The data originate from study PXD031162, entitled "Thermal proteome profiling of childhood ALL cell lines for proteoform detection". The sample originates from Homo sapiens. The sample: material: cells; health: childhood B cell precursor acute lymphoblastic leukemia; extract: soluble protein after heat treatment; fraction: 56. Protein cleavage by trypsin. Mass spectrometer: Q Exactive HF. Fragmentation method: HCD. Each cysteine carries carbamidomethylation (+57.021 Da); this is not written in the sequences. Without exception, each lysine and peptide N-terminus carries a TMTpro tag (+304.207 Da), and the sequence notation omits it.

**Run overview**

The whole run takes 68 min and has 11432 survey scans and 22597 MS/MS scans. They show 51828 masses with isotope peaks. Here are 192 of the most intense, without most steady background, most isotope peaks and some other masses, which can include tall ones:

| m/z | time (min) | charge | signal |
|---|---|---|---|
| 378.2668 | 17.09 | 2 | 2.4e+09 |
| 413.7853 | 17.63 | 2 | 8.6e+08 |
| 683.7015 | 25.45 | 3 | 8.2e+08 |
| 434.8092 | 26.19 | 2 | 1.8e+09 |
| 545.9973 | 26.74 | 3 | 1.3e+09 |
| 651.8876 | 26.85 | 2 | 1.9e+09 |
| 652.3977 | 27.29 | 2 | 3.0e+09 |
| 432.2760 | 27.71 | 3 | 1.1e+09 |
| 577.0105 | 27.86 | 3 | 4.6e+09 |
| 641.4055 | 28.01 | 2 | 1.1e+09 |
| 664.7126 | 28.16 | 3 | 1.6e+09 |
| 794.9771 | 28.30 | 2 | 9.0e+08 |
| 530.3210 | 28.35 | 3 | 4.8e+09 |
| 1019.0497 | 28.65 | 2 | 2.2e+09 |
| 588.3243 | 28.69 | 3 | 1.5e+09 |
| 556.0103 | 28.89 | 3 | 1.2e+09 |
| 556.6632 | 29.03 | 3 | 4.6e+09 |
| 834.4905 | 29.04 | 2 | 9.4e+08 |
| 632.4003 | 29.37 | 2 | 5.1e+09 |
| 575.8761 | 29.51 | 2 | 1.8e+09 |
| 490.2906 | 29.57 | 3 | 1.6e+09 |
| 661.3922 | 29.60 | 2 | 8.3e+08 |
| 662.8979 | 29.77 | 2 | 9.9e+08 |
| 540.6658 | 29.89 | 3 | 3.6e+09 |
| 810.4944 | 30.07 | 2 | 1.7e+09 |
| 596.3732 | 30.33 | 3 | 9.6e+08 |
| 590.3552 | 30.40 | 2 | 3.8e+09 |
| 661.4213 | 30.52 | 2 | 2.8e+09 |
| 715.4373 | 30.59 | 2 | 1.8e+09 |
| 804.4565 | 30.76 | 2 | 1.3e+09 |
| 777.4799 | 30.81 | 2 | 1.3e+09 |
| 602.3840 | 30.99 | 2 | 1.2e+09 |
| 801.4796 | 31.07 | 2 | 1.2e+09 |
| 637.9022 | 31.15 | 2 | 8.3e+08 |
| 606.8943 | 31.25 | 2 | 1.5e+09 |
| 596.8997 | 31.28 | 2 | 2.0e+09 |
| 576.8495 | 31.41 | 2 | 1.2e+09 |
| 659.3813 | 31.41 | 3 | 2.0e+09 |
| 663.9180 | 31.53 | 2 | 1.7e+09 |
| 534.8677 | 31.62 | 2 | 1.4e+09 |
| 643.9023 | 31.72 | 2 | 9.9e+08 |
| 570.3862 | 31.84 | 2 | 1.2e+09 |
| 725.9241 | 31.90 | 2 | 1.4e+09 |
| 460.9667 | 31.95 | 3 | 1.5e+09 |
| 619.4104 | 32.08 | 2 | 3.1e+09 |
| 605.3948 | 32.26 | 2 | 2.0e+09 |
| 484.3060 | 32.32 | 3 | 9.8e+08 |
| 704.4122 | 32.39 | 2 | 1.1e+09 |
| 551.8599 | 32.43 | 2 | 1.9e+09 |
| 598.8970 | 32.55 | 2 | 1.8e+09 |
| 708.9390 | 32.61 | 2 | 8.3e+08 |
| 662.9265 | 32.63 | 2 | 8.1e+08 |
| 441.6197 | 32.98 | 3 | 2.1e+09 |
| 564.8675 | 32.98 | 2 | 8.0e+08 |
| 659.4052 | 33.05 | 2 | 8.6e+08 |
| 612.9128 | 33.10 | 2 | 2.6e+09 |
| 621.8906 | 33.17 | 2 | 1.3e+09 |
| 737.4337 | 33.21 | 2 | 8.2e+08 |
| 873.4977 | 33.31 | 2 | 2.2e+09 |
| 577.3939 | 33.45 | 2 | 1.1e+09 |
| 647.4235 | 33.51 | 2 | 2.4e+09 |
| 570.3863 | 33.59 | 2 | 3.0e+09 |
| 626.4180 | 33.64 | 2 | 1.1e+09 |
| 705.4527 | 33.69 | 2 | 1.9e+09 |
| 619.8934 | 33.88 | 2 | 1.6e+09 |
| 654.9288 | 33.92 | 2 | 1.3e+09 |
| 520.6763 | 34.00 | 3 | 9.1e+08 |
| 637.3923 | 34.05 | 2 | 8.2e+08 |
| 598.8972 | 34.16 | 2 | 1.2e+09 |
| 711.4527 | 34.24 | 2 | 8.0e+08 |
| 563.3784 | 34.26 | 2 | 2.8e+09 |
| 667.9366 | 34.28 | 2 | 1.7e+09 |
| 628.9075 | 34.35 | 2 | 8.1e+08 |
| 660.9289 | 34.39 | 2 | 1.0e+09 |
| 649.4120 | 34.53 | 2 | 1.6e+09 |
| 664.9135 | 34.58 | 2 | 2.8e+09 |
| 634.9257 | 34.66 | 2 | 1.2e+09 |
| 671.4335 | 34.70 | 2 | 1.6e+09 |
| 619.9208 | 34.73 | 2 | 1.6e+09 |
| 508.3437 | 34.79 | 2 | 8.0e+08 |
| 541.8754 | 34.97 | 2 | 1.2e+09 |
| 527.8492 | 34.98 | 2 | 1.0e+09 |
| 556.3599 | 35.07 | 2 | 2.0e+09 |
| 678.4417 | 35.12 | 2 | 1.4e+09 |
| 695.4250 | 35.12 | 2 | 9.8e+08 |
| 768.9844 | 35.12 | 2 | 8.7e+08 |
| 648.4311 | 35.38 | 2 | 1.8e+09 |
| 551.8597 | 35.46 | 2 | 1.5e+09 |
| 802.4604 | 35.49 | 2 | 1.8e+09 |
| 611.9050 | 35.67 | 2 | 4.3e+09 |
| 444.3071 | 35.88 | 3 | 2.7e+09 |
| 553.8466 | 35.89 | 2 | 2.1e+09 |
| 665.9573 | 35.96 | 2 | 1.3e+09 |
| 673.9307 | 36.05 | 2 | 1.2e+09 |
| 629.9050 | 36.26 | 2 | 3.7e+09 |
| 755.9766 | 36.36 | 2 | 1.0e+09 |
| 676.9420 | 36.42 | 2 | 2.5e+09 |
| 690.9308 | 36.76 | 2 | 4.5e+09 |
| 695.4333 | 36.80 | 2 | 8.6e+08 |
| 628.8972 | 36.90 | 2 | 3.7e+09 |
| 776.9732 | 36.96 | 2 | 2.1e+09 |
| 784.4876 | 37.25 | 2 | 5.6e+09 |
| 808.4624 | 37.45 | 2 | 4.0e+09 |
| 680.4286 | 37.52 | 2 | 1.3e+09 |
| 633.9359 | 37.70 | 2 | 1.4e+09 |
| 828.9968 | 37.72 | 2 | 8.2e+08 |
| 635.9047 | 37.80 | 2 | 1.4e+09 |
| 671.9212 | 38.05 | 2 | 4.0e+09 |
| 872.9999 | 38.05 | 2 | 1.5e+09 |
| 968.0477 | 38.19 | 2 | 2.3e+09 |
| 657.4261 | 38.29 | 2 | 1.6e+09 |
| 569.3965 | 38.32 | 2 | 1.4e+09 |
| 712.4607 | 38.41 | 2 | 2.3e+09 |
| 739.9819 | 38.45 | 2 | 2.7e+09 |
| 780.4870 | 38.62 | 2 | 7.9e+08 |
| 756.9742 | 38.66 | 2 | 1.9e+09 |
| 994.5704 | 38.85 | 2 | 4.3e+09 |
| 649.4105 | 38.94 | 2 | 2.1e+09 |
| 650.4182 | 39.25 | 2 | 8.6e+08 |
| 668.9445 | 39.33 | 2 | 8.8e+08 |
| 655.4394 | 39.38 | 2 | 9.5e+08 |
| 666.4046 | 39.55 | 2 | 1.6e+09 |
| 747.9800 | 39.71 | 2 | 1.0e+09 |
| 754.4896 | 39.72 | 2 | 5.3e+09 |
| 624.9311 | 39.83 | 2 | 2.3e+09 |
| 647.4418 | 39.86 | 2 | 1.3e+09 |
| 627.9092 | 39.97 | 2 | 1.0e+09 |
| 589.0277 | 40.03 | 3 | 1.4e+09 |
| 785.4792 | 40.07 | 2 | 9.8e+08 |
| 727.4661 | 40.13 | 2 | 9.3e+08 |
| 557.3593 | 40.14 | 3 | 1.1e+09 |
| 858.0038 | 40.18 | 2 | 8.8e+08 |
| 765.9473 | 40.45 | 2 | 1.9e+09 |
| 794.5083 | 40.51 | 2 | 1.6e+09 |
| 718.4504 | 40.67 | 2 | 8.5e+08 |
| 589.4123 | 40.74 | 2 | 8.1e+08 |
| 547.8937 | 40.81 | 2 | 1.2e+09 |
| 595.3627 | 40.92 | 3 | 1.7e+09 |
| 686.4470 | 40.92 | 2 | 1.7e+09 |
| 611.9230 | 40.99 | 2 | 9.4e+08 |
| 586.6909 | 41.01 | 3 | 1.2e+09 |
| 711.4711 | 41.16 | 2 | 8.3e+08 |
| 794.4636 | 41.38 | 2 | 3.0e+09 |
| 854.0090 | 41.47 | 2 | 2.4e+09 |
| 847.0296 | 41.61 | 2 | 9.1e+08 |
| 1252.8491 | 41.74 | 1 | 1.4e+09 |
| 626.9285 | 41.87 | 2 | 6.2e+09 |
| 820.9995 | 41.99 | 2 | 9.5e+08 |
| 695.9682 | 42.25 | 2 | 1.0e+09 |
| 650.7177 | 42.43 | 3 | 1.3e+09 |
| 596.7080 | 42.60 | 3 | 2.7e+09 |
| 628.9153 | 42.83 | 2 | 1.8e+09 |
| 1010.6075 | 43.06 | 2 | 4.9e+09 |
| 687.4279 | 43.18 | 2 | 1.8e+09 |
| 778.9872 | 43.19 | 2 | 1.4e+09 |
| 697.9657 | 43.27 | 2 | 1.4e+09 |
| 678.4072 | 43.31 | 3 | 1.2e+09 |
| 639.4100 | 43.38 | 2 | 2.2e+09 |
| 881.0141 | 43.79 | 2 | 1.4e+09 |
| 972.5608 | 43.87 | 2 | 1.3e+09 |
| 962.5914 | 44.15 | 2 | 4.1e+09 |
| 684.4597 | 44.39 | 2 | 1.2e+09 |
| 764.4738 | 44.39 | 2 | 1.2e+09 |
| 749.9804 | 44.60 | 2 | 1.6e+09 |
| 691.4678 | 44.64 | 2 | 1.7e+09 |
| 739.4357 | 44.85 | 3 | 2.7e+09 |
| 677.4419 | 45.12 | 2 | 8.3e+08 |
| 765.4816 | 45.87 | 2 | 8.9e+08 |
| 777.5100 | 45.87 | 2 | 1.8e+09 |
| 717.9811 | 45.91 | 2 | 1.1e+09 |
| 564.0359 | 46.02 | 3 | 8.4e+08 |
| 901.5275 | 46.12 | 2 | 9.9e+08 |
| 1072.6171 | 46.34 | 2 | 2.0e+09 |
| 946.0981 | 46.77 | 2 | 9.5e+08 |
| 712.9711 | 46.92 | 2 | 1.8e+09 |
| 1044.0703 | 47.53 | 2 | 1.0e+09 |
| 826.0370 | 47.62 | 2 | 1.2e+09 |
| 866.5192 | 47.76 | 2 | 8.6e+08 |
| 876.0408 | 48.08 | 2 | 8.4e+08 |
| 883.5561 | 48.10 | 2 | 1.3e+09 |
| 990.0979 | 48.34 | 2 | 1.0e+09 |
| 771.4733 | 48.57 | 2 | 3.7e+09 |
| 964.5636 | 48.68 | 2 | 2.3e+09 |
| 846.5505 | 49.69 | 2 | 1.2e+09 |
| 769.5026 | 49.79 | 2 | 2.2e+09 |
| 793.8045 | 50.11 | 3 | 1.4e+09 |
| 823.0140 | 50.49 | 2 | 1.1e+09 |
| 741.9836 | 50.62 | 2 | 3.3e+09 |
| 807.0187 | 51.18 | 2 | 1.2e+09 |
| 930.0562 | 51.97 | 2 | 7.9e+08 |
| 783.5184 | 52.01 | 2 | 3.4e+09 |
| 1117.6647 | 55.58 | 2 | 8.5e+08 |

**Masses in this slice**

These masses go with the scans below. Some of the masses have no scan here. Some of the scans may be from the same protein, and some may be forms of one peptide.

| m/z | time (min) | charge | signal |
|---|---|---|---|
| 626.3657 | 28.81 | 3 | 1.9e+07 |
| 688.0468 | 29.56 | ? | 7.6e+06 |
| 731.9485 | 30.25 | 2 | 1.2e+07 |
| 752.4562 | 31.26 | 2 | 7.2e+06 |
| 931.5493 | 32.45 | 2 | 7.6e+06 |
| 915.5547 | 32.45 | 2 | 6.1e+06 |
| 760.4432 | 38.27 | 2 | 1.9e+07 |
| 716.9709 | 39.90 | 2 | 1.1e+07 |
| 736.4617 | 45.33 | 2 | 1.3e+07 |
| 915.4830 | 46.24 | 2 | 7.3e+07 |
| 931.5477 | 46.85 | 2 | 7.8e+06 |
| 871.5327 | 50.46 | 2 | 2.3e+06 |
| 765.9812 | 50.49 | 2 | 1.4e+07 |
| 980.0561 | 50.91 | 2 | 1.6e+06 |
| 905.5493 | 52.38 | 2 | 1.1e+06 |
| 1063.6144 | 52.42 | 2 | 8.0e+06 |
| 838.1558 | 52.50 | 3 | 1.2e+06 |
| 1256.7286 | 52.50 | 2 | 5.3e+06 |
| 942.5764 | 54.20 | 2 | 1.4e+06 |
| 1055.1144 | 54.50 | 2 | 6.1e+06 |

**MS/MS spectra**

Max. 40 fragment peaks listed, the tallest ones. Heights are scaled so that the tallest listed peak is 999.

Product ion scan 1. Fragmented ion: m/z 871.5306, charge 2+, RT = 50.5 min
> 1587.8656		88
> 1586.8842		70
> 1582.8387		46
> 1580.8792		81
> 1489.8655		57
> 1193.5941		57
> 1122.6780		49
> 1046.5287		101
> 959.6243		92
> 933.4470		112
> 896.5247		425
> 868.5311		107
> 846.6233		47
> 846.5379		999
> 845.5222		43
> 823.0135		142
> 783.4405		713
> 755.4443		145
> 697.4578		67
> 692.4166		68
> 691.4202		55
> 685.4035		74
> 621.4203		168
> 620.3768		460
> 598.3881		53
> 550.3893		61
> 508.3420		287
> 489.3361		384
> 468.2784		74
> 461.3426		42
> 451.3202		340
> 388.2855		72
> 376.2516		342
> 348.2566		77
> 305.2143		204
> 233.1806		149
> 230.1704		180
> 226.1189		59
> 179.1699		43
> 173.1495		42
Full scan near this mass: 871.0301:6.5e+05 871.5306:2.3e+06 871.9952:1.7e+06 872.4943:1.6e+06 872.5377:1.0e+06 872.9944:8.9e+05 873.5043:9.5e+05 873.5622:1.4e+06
Sequences that fit:
* ALMYIPQLGK: 99%
Matched peaks:
m/z 226.12: internal PQ
m/z 305.21: intact tag
m/z 348.26: a1
m/z 376.25: b1
m/z 451.32: y1
m/z 461.34: a2
m/z 489.34: b2
m/z 508.34: y2
m/z 620.38: b3
m/z 621.42: y3
m/z 755.44: a4
m/z 783.44: b4
m/z 846.54: y5
m/z 868.53: a5
m/z 896.52: b5
m/z 959.62: y6
m/z 1122.68: y7

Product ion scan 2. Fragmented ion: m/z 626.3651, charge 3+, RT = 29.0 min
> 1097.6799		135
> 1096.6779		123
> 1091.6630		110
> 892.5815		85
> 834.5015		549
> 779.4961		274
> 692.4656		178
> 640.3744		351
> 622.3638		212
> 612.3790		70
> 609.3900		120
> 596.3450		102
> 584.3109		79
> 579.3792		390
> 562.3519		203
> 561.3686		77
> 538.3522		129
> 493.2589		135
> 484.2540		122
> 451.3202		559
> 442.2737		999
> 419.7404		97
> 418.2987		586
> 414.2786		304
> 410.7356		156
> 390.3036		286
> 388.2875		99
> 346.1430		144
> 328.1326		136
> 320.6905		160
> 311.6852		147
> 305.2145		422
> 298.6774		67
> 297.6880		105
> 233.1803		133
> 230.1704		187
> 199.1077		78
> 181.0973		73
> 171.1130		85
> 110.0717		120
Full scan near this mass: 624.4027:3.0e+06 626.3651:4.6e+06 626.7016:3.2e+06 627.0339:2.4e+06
Sequences that fit:
* HPTPTM(+15.99)LSIQK: 99%
Matched peaks:
m/z 110.07: immonium H
m/z 171.11: internal PT-CO
m/z 181.10: internal PT-H2O
m/z 199.11: internal PT
m/z 305.21: intact tag
m/z 311.69: b3-H2O++
m/z 320.69: b3++
m/z 328.13: internal PTM(+15.99)-H2O
m/z 346.14: internal PTM(+15.99)
m/z 410.74: b5-H2O++
m/z 414.28: a1
m/z 419.74: b5++
m/z 442.27: b1
m/z 451.32: y1
m/z 484.25: b6-H2O++
m/z 493.26: b6++
m/z 561.37: y2-H2O
m/z 562.35: y2-NH3
m/z 579.38: y2
m/z 584.31: b8-H2O++
m/z 612.38: a3
m/z 622.36: b3-H2O
m/z 640.37: b3
m/z 692.47: y3
m/z 779.50: y4
m/z 892.58: y5

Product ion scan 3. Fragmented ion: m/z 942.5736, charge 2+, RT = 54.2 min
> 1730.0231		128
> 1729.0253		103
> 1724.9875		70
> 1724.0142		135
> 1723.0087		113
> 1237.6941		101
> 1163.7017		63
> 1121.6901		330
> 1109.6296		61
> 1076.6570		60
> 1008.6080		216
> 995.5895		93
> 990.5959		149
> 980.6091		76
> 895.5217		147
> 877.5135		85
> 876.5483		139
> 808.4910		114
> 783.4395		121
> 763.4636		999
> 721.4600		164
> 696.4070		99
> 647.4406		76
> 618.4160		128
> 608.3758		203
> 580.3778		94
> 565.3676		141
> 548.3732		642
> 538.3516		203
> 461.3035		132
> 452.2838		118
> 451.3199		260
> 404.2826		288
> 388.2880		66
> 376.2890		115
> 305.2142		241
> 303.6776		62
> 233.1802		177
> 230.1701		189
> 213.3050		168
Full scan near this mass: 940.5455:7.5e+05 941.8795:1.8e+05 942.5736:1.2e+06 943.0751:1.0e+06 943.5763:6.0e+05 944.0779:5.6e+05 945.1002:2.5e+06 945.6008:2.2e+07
Sequences that fit:
* VGFLSSLLPQSK: 99%
Matched peaks:
m/z 305.21: intact tag
m/z 376.29: a1
m/z 404.28: b1
m/z 451.32: y1
m/z 452.28: internal LLPQ
m/z 461.30: b2
m/z 538.35: y2
m/z 580.38: a3
m/z 608.38: b3
m/z 721.46: b4
m/z 763.46: y4
m/z 808.49: b5
m/z 876.55: y5
m/z 877.51: b6-H2O
m/z 895.52: b6
m/z 980.61: a7
m/z 990.60: b7-H2O
m/z 1008.61: b7
m/z 1076.66: y7
m/z 1121.69: b8
m/z 1163.70: y8

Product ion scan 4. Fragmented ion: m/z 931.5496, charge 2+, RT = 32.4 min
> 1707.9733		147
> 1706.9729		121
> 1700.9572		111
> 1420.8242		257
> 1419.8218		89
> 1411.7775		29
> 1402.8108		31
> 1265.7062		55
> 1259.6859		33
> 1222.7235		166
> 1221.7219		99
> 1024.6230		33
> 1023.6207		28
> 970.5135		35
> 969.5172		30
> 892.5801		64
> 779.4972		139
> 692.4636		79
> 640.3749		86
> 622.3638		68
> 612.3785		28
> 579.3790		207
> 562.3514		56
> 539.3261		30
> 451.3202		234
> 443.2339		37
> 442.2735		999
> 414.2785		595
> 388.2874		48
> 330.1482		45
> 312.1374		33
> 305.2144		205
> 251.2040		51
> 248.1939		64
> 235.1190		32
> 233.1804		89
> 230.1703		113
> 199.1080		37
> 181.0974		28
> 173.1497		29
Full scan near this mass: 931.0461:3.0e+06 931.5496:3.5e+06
Sequences that fit:
* HPTPTMLSIQK picked at isotope +1: 99%
Matched peaks:
m/z 181.10: internal PT-H2O
m/z 199.11: internal PT
m/z 305.21: intact tag
m/z 312.14: internal PTM-H2O
m/z 330.15: internal PTM
m/z 414.28: a1
m/z 442.27: b1
m/z 443.23: internal PTML
m/z 451.32: y1
m/z 539.33: b2
m/z 562.35: y2-NH3
m/z 579.38: y2
m/z 612.38: a3
m/z 622.36: b3-H2O
m/z 640.37: b3
m/z 692.46: y3
m/z 779.50: y4
m/z 892.58: y5
m/z 969.52: b6
m/z 970.51: b6 isotope
m/z 1023.62: y6
m/z 1024.62: y6 isotope
m/z 1221.72: y8
m/z 1222.72: y8 isotope
m/z 1419.82: y10
m/z 1420.82: y10 isotope

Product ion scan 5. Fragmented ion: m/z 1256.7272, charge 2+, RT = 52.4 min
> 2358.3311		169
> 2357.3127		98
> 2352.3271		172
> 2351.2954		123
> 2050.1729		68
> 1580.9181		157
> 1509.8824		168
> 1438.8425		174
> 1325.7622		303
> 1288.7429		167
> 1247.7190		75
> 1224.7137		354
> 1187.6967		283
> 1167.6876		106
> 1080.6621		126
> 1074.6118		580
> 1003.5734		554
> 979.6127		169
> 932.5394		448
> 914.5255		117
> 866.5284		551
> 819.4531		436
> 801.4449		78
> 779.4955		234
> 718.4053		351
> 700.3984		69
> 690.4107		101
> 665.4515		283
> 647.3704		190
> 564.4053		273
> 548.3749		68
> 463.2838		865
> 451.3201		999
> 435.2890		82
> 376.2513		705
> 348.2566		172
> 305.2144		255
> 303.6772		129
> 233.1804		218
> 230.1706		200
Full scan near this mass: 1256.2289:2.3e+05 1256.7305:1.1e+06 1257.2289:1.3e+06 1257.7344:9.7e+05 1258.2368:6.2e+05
Sequences that fit:
* ASPSATLAALTGSTISNTLK: 99%
Matched peaks:
m/z 305.21: intact tag
m/z 348.26: a1
m/z 376.25: b1
m/z 435.29: a2
m/z 451.32: y1
m/z 463.28: b2
m/z 564.41: y2
m/z 647.37: b4
m/z 665.45: y3
m/z 690.41: a5
m/z 700.40: b5-H2O
m/z 718.41: b5
m/z 779.50: y4
m/z 801.44: b6-H2O
m/z 819.45: b6
m/z 866.53: y5
m/z 914.53: b7-H2O
m/z 932.54: b7
m/z 979.61: y6
m/z 1003.57: b8
m/z 1074.61: b9
m/z 1080.66: y7
m/z 1167.69: y8
m/z 1187.70: b10
m/z 1224.71: y9
m/z 1247.72: prec-H2O++
m/z 1288.74: b11
m/z 1325.76: y10
m/z 1438.84: y11
m/z 1509.88: y12
m/z 1580.92: y13
m/z 2050.17: y18

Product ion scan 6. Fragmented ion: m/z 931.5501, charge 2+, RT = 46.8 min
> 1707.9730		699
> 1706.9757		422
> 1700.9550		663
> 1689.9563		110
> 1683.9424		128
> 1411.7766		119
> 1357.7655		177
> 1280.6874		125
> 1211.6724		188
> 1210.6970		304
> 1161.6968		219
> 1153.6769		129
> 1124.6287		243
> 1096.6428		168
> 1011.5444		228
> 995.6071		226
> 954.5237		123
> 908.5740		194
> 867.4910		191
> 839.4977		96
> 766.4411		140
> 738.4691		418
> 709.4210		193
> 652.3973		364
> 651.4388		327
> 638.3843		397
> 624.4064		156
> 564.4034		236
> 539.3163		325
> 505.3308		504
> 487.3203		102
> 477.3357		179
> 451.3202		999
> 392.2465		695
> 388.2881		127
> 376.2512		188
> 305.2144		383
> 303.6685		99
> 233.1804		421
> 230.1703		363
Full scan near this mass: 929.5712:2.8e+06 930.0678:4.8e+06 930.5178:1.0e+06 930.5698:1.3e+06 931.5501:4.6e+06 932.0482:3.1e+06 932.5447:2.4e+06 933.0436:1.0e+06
Sequences that fit:
* SLFGGTSGLSSLK: 99%
Matched peaks:
m/z 305.21: intact tag
m/z 392.25: b1
m/z 451.32: y1
m/z 477.34: a2
m/z 487.32: b2-H2O
m/z 505.33: b2
m/z 564.40: y2
m/z 624.41: a3
m/z 651.44: y3
m/z 652.40: b3
m/z 709.42: b4
m/z 738.47: y4
m/z 766.44: b5
m/z 839.50: a6
m/z 867.49: b6
m/z 908.57: y6
m/z 954.52: b7
m/z 995.61: y7
m/z 1011.54: b8
m/z 1124.63: b9
m/z 1153.68: y9
m/z 1210.70: y10
m/z 1280.69: b11-H2O
m/z 1357.77: y11
m/z 1411.78: b12

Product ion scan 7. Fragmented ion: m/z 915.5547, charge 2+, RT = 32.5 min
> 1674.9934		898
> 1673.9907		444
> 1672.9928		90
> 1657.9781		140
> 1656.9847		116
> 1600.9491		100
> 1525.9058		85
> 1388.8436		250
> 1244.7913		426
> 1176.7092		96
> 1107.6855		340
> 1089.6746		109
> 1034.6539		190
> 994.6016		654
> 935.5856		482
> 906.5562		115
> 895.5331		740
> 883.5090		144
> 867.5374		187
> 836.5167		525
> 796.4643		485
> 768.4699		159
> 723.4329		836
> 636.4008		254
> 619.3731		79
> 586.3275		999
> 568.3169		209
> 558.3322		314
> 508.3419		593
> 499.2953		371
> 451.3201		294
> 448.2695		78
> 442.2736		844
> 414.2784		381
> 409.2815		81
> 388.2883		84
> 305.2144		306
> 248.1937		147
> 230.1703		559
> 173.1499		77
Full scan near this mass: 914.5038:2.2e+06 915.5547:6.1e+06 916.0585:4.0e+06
Sequences that fit:
* HGSPLVVISQGK: 99%
Matched peaks:
m/z 305.21: intact tag
m/z 409.28: internal PLVV
m/z 414.28: a1
m/z 442.27: b1
m/z 448.27: b6++
m/z 451.32: y1
m/z 499.30: b2
m/z 508.34: y2
m/z 558.33: a3
m/z 568.32: b3-H2O
m/z 586.33: b3
m/z 619.37: y3-NH3
m/z 636.40: y3
m/z 723.43: y4
m/z 768.47: a5
m/z 796.46: b5
m/z 836.52: y5
m/z 867.54: a6
m/z 895.53: b6
m/z 906.56: prec-H2O++
m/z 935.59: y6
m/z 994.60: b7
m/z 1034.65: y7
m/z 1089.67: b8-H2O
m/z 1107.69: b8
m/z 1176.71: b9-H2O
m/z 1244.79: y9
m/z 1388.84: y11

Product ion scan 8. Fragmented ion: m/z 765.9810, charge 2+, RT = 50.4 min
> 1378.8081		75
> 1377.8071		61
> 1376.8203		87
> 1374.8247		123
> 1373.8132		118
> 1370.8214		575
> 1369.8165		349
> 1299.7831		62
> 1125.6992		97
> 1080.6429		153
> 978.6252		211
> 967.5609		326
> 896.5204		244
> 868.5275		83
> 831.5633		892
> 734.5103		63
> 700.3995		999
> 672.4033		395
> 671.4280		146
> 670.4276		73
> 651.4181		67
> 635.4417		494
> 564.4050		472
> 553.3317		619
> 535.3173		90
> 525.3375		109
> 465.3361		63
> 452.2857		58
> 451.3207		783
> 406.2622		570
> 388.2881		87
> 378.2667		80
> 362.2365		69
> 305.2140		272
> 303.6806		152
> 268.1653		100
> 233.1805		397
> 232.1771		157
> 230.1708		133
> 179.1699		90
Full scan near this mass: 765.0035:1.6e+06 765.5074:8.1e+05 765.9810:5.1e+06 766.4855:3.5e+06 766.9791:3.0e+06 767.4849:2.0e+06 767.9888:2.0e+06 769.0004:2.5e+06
Sequences that fit:
* TFFPVALK: 99%
Matched peaks:
m/z 268.17: internal PVA
m/z 305.21: intact tag
m/z 378.27: a1
m/z 406.26: b1
m/z 451.32: y1
m/z 525.34: a2
m/z 535.32: b2-H2O
m/z 553.33: b2
m/z 564.41: y2
m/z 635.44: y3
m/z 672.40: a3
m/z 700.40: b3
m/z 734.51: y4
m/z 831.56: y5
m/z 868.53: a5
m/z 896.52: b5
m/z 967.56: b6
m/z 978.63: y6
m/z 1080.64: b7
m/z 1125.70: y7

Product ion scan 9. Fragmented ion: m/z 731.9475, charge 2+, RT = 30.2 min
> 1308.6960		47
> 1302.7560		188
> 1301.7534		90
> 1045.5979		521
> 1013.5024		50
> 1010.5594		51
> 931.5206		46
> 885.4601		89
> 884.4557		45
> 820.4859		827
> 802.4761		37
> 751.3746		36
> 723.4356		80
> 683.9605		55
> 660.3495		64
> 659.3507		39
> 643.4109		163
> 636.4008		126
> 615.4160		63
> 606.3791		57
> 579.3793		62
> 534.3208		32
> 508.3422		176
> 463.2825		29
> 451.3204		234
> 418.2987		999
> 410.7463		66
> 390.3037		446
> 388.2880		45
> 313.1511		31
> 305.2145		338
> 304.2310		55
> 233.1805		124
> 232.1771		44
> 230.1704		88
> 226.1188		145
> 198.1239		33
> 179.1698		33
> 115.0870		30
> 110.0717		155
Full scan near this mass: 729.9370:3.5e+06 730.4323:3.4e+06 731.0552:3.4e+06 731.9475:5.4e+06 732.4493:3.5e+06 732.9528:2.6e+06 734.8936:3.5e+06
Sequences that fit:
* LPQPSGAGK: 99%
Matched peaks:
m/z 198.12: internal PQ-CO
m/z 226.12: internal PQ
m/z 305.21: intact tag
m/z 313.15: internal QPS
m/z 390.30: a1
m/z 410.75: y6++
m/z 418.30: b1
m/z 451.32: y1
m/z 508.34: y2
m/z 579.38: y3
m/z 615.42: a3
m/z 636.40: y4
m/z 643.41: b3
m/z 723.44: y5
m/z 802.48: y6-H2O
m/z 820.49: y6
m/z 931.52: y7-NH3
m/z 1045.60: y8

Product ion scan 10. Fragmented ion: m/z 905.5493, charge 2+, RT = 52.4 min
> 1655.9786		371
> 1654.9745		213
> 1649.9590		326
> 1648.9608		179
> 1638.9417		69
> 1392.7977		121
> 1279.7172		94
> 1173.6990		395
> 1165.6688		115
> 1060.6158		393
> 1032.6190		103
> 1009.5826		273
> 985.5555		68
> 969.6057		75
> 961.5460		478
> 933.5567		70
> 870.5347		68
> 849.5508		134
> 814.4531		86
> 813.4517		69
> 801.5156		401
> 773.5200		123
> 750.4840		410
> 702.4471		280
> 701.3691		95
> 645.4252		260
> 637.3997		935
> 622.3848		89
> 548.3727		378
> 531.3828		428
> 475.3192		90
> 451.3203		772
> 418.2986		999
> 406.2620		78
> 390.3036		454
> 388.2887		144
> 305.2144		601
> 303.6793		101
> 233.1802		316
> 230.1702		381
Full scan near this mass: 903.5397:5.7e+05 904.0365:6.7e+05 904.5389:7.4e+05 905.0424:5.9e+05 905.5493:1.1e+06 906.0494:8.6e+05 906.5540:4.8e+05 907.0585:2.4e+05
Sequences that fit:
* ILNGVCVIWK: 99%
Matched peaks:
m/z 305.21: intact tag
m/z 390.30: a1
m/z 418.30: b1
m/z 451.32: y1
m/z 531.38: b2
m/z 637.40: y2
m/z 645.43: b3
m/z 702.45: b4
m/z 750.48: y3
m/z 773.52: a5
m/z 801.52: b5
m/z 849.55: y4
m/z 933.56: a6
m/z 961.55: b6
m/z 1009.58: y5
m/z 1032.62: a7
m/z 1060.62: b7
m/z 1165.67: y7
m/z 1173.70: b8
m/z 1279.72: y8
m/z 1392.80: y9

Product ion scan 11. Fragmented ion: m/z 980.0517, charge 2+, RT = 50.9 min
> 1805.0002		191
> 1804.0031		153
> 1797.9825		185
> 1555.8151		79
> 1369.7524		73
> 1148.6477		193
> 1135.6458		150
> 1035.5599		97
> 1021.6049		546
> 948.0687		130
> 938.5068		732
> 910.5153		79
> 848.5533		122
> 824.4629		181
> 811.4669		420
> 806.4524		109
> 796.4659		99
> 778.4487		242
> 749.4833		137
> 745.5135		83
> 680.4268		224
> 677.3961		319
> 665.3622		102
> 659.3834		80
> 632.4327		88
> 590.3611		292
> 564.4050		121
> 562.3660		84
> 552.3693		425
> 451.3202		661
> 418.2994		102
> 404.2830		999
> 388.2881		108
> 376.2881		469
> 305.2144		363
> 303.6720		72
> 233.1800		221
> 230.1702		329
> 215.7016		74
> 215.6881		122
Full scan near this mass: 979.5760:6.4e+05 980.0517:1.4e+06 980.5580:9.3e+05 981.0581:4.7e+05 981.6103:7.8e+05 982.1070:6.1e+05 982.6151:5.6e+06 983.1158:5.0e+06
Sequences that fit:
* VWSFNPIMQTK: 99%
Matched peaks:
m/z 305.21: intact tag
m/z 376.29: a1
m/z 404.28: b1
m/z 451.32: y1
m/z 552.37: y2
m/z 562.37: a2
m/z 590.36: b2
m/z 659.38: b3-H2O
m/z 677.40: b3
m/z 680.43: y3
m/z 796.47: a4
m/z 806.45: b4-H2O
m/z 811.47: y4
m/z 824.46: b4
m/z 910.52: a5
m/z 938.51: b5
m/z 1021.60: y6
m/z 1035.56: b6
m/z 1135.65: y7
m/z 1148.65: b7
m/z 1369.75: y9
m/z 1555.82: y10

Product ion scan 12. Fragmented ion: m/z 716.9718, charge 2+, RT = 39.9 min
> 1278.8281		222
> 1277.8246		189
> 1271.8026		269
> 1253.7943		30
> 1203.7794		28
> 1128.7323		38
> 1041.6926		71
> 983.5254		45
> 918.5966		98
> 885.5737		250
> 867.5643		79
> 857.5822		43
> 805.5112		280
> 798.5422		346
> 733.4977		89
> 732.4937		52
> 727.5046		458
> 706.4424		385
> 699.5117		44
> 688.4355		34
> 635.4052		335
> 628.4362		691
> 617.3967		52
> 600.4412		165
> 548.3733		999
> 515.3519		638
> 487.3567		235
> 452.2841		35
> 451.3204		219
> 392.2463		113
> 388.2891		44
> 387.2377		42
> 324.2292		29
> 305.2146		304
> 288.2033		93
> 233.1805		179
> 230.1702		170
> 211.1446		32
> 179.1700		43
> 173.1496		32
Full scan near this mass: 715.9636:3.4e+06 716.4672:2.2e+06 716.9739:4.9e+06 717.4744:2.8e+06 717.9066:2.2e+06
Sequences that fit:
* PLIVASPK: 99%
Matched peaks:
m/z 305.21: intact tag
m/z 451.32: y1
m/z 487.36: a2
m/z 515.35: b2
m/z 548.37: y2
m/z 600.44: a3
m/z 617.40: y3-H2O
m/z 628.44: b3
m/z 635.41: y3
m/z 688.44: y4-H2O
m/z 699.51: a4
m/z 706.44: y4
m/z 727.50: b4
m/z 798.54: b5
m/z 805.51: y5
m/z 857.58: a6
m/z 867.56: b6-H2O
m/z 885.57: b6
m/z 918.60: y6

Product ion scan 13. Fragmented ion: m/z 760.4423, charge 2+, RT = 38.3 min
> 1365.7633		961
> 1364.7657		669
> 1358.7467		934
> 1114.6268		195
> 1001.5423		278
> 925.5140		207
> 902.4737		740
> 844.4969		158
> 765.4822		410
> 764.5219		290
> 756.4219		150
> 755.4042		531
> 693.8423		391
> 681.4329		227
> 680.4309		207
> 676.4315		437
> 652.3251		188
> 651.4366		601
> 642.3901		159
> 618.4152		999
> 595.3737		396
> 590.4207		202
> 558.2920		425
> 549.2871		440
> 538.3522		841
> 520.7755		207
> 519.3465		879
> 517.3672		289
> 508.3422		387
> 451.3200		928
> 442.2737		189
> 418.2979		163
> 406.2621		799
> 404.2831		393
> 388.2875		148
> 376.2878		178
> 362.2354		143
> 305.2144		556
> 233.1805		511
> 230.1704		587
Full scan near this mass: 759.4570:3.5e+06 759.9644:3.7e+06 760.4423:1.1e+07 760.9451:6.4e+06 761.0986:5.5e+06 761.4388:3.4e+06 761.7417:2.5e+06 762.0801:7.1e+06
Sequences that fit:
* TLVFCSGK: 99%
Matched peaks:
m/z 305.21: intact tag
m/z 406.26: b1
m/z 451.32: y1
m/z 508.34: y2
m/z 519.35: b2
m/z 590.42: a3
m/z 595.37: y3
m/z 618.42: b3
m/z 755.40: y4
m/z 765.48: b4
m/z 902.47: y5
m/z 925.51: b5
m/z 1001.54: y6
m/z 1114.63: y7

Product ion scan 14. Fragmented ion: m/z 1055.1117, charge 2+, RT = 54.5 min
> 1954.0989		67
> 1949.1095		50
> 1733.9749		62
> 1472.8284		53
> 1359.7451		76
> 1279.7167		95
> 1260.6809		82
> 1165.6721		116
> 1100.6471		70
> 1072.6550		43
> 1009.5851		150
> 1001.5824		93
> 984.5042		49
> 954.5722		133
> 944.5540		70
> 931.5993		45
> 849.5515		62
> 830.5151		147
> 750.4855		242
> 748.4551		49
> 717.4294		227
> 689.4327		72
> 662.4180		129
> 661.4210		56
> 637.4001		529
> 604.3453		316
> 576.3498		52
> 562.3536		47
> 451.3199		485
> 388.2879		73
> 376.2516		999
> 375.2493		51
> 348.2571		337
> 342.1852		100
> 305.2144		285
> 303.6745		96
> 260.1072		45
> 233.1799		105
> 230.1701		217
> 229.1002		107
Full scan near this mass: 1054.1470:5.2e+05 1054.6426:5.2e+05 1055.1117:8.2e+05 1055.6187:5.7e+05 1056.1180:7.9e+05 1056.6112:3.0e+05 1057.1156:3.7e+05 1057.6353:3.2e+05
Compared with scan 10, the neutral mass is about 299.12 Da heavier. Shared peaks include that scan's y1, y2, y3, y4, y5, y7 and y8. Moved by the same mass: scan 10's b1 to 717.43 (b4 here), b2 to 830.52 (b5 here), b3 to 944.55 (b6 here), b4 to 1001.58 (b7 here), b5 to 1100.65 (b8 here).
Sequences that fit:
* APMILNGVCVIWK: 99%
Matched peaks:
m/z 229.10: internal PM
m/z 260.11: internal VC
m/z 305.21: intact tag
m/z 342.19: internal PMI
m/z 348.26: a1
m/z 376.25: b1
m/z 451.32: y1
m/z 576.35: a3
m/z 604.35: b3
m/z 637.40: y2
m/z 689.43: a4
m/z 717.43: b4
m/z 750.49: y3
m/z 830.52: b5
m/z 849.55: y4
m/z 944.55: b6
m/z 1001.58: b7
m/z 1009.59: y5
m/z 1072.66: a8
m/z 1100.65: b8
m/z 1165.67: y7
m/z 1260.68: b9
m/z 1279.72: y8
m/z 1359.75: b10
m/z 1472.83: b11
m/z 1733.97: y12

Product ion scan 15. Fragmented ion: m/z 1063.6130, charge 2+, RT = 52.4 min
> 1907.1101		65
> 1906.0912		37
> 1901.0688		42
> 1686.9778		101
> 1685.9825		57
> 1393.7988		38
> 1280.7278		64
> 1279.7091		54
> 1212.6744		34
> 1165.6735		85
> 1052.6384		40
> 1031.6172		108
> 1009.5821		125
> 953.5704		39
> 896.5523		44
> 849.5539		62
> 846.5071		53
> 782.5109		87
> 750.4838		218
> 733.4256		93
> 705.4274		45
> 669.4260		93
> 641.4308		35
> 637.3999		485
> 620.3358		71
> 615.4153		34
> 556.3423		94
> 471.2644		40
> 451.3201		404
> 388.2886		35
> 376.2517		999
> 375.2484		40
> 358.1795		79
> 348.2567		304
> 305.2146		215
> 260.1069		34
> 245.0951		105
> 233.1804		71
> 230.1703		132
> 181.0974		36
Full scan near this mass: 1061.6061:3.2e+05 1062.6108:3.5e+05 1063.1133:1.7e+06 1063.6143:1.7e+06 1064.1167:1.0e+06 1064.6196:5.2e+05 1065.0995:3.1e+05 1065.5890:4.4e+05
Sequences that fit:
* APM(+15.99)ILNGVCVIWK picked at isotope +1: 99%
Matched peaks:
m/z 245.10: internal PM(+15.99)
m/z 260.11: internal VC
m/z 305.21: intact tag
m/z 348.26: a1
m/z 358.18: internal PM(+15.99)I
m/z 376.25: b1
m/z 451.32: y1
m/z 471.26: internal PM(+15.99)IL
m/z 556.34: b3-CH4SO
m/z 620.34: b3
m/z 637.40: y2
m/z 669.43: b4-CH4SO
m/z 705.43: a4
m/z 733.43: b4
m/z 750.48: y3
m/z 782.51: b5-CH4SO
m/z 846.51: b5
m/z 849.55: y4
m/z 896.55: b6-CH4SO
m/z 953.57: b7-CH4SO
m/z 1009.58: y5
m/z 1052.64: b8-CH4SO
m/z 1165.67: y7
m/z 1212.67: b9-CH4SO
m/z 1279.71: y8
m/z 1685.98: y12-CH4SO
m/z 1686.98: y12-CH4SO isotope

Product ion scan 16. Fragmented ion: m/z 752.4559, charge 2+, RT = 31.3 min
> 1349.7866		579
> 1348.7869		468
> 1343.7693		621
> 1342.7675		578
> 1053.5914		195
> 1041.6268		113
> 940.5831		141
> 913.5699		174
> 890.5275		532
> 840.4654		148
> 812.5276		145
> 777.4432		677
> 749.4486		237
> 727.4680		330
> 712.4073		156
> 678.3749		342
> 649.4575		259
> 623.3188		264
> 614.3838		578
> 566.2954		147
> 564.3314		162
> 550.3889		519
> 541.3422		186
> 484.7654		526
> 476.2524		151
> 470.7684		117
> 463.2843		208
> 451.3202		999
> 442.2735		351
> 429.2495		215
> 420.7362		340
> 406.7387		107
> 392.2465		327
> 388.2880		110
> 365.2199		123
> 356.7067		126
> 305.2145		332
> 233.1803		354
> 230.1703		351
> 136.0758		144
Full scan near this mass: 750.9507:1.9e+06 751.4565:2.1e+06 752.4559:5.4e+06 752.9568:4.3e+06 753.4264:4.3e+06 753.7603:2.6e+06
Sequences that fit:
* SATGGVIYK: 99%
Matched peaks:
m/z 136.08: immonium Y
m/z 305.21: intact tag
m/z 392.25: b1
m/z 451.32: y1
m/z 463.28: b2
m/z 564.33: b3
m/z 614.38: y2
m/z 678.37: b5
m/z 727.47: y3
m/z 749.45: a6
m/z 777.44: b6
m/z 890.53: b7
m/z 940.58: y6
m/z 1041.63: y7
m/z 1053.59: b8

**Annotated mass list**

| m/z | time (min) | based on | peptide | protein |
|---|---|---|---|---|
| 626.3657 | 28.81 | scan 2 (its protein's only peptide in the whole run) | HPTPTM(+15.99)LSIQK | TCERG1 (rests on one peptide) |
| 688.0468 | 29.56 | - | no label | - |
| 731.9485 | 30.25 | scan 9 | LPQPSGAGK | ZC2HC1A |
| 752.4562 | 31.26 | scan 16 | SATGGVIYK | WDR91 |
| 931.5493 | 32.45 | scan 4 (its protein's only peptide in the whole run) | HPTPTMLSIQK picked at isotope +1 | TCERG1 (rests on one peptide) |
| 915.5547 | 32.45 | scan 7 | HGSPLVVISQGK | CRMP1 |
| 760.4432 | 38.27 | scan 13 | TLVFCSGK | DHTKD1 |
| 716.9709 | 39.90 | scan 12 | PLIVASPK | DHTKD1 |
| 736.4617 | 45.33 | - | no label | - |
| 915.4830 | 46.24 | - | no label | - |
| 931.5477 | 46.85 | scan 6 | SLFGGTSGLSSLK | HECTD4 |
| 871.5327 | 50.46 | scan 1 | ALMYIPQLGK | HECTD4 |
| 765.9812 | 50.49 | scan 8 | TFFPVALK | ZC2HC1A |
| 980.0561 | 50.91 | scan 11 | VWSFNPIMQTK | WDR91 |
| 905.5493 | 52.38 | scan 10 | ILNGVCVIWK | CBFB |
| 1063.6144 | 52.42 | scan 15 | APM(+15.99)ILNGVCVIWK picked at isotope +1 | CBFB |
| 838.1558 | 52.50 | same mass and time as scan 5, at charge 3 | ASPSATLAALTGSTISNTLK | HECTD4 |
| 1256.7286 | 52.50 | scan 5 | ASPSATLAALTGSTISNTLK | HECTD4 |
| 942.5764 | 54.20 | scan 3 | VGFLSSLLPQSK | WDR91 |
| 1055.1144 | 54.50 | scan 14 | APMILNGVCVIWK | CBFB |

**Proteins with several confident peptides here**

- Scans 1, 5 and 6: 3 peptides of Probable E3 ubiquitin-protein ligase HECTD4 (HECTD4, Q9Y4D8). These scans cover residues 92-111, 156-168 and 1695-1704 of its 3996 residues.
- Scans 3, 11 and 16: 3 peptides of WD repeat-containing protein 91 (WDR91, A4D1P6). These scans cover residues 259-270, 434-444 and 685-693 of its 747 residues.
- Scans 8 and 9: 2 peptides of Zinc finger C2HC domain-containing protein 1A (ZC2HC1A, Q96GY0). These scans cover residues 25-32 and 190-198 of its 325 residues.
- Scans 10, 14 and 15: 2 peptides of Core-binding factor subunit beta (CBFB, Q13951). These scans cover residues 99-111 of its 182 residues.
- Scans 12 and 13: 2 peptides of 2-oxoadipate dehydrogenase complex component E1 (DHTKD1, Q96HY7). These scans cover residues 760-767 and 804-811 of its 919 residues.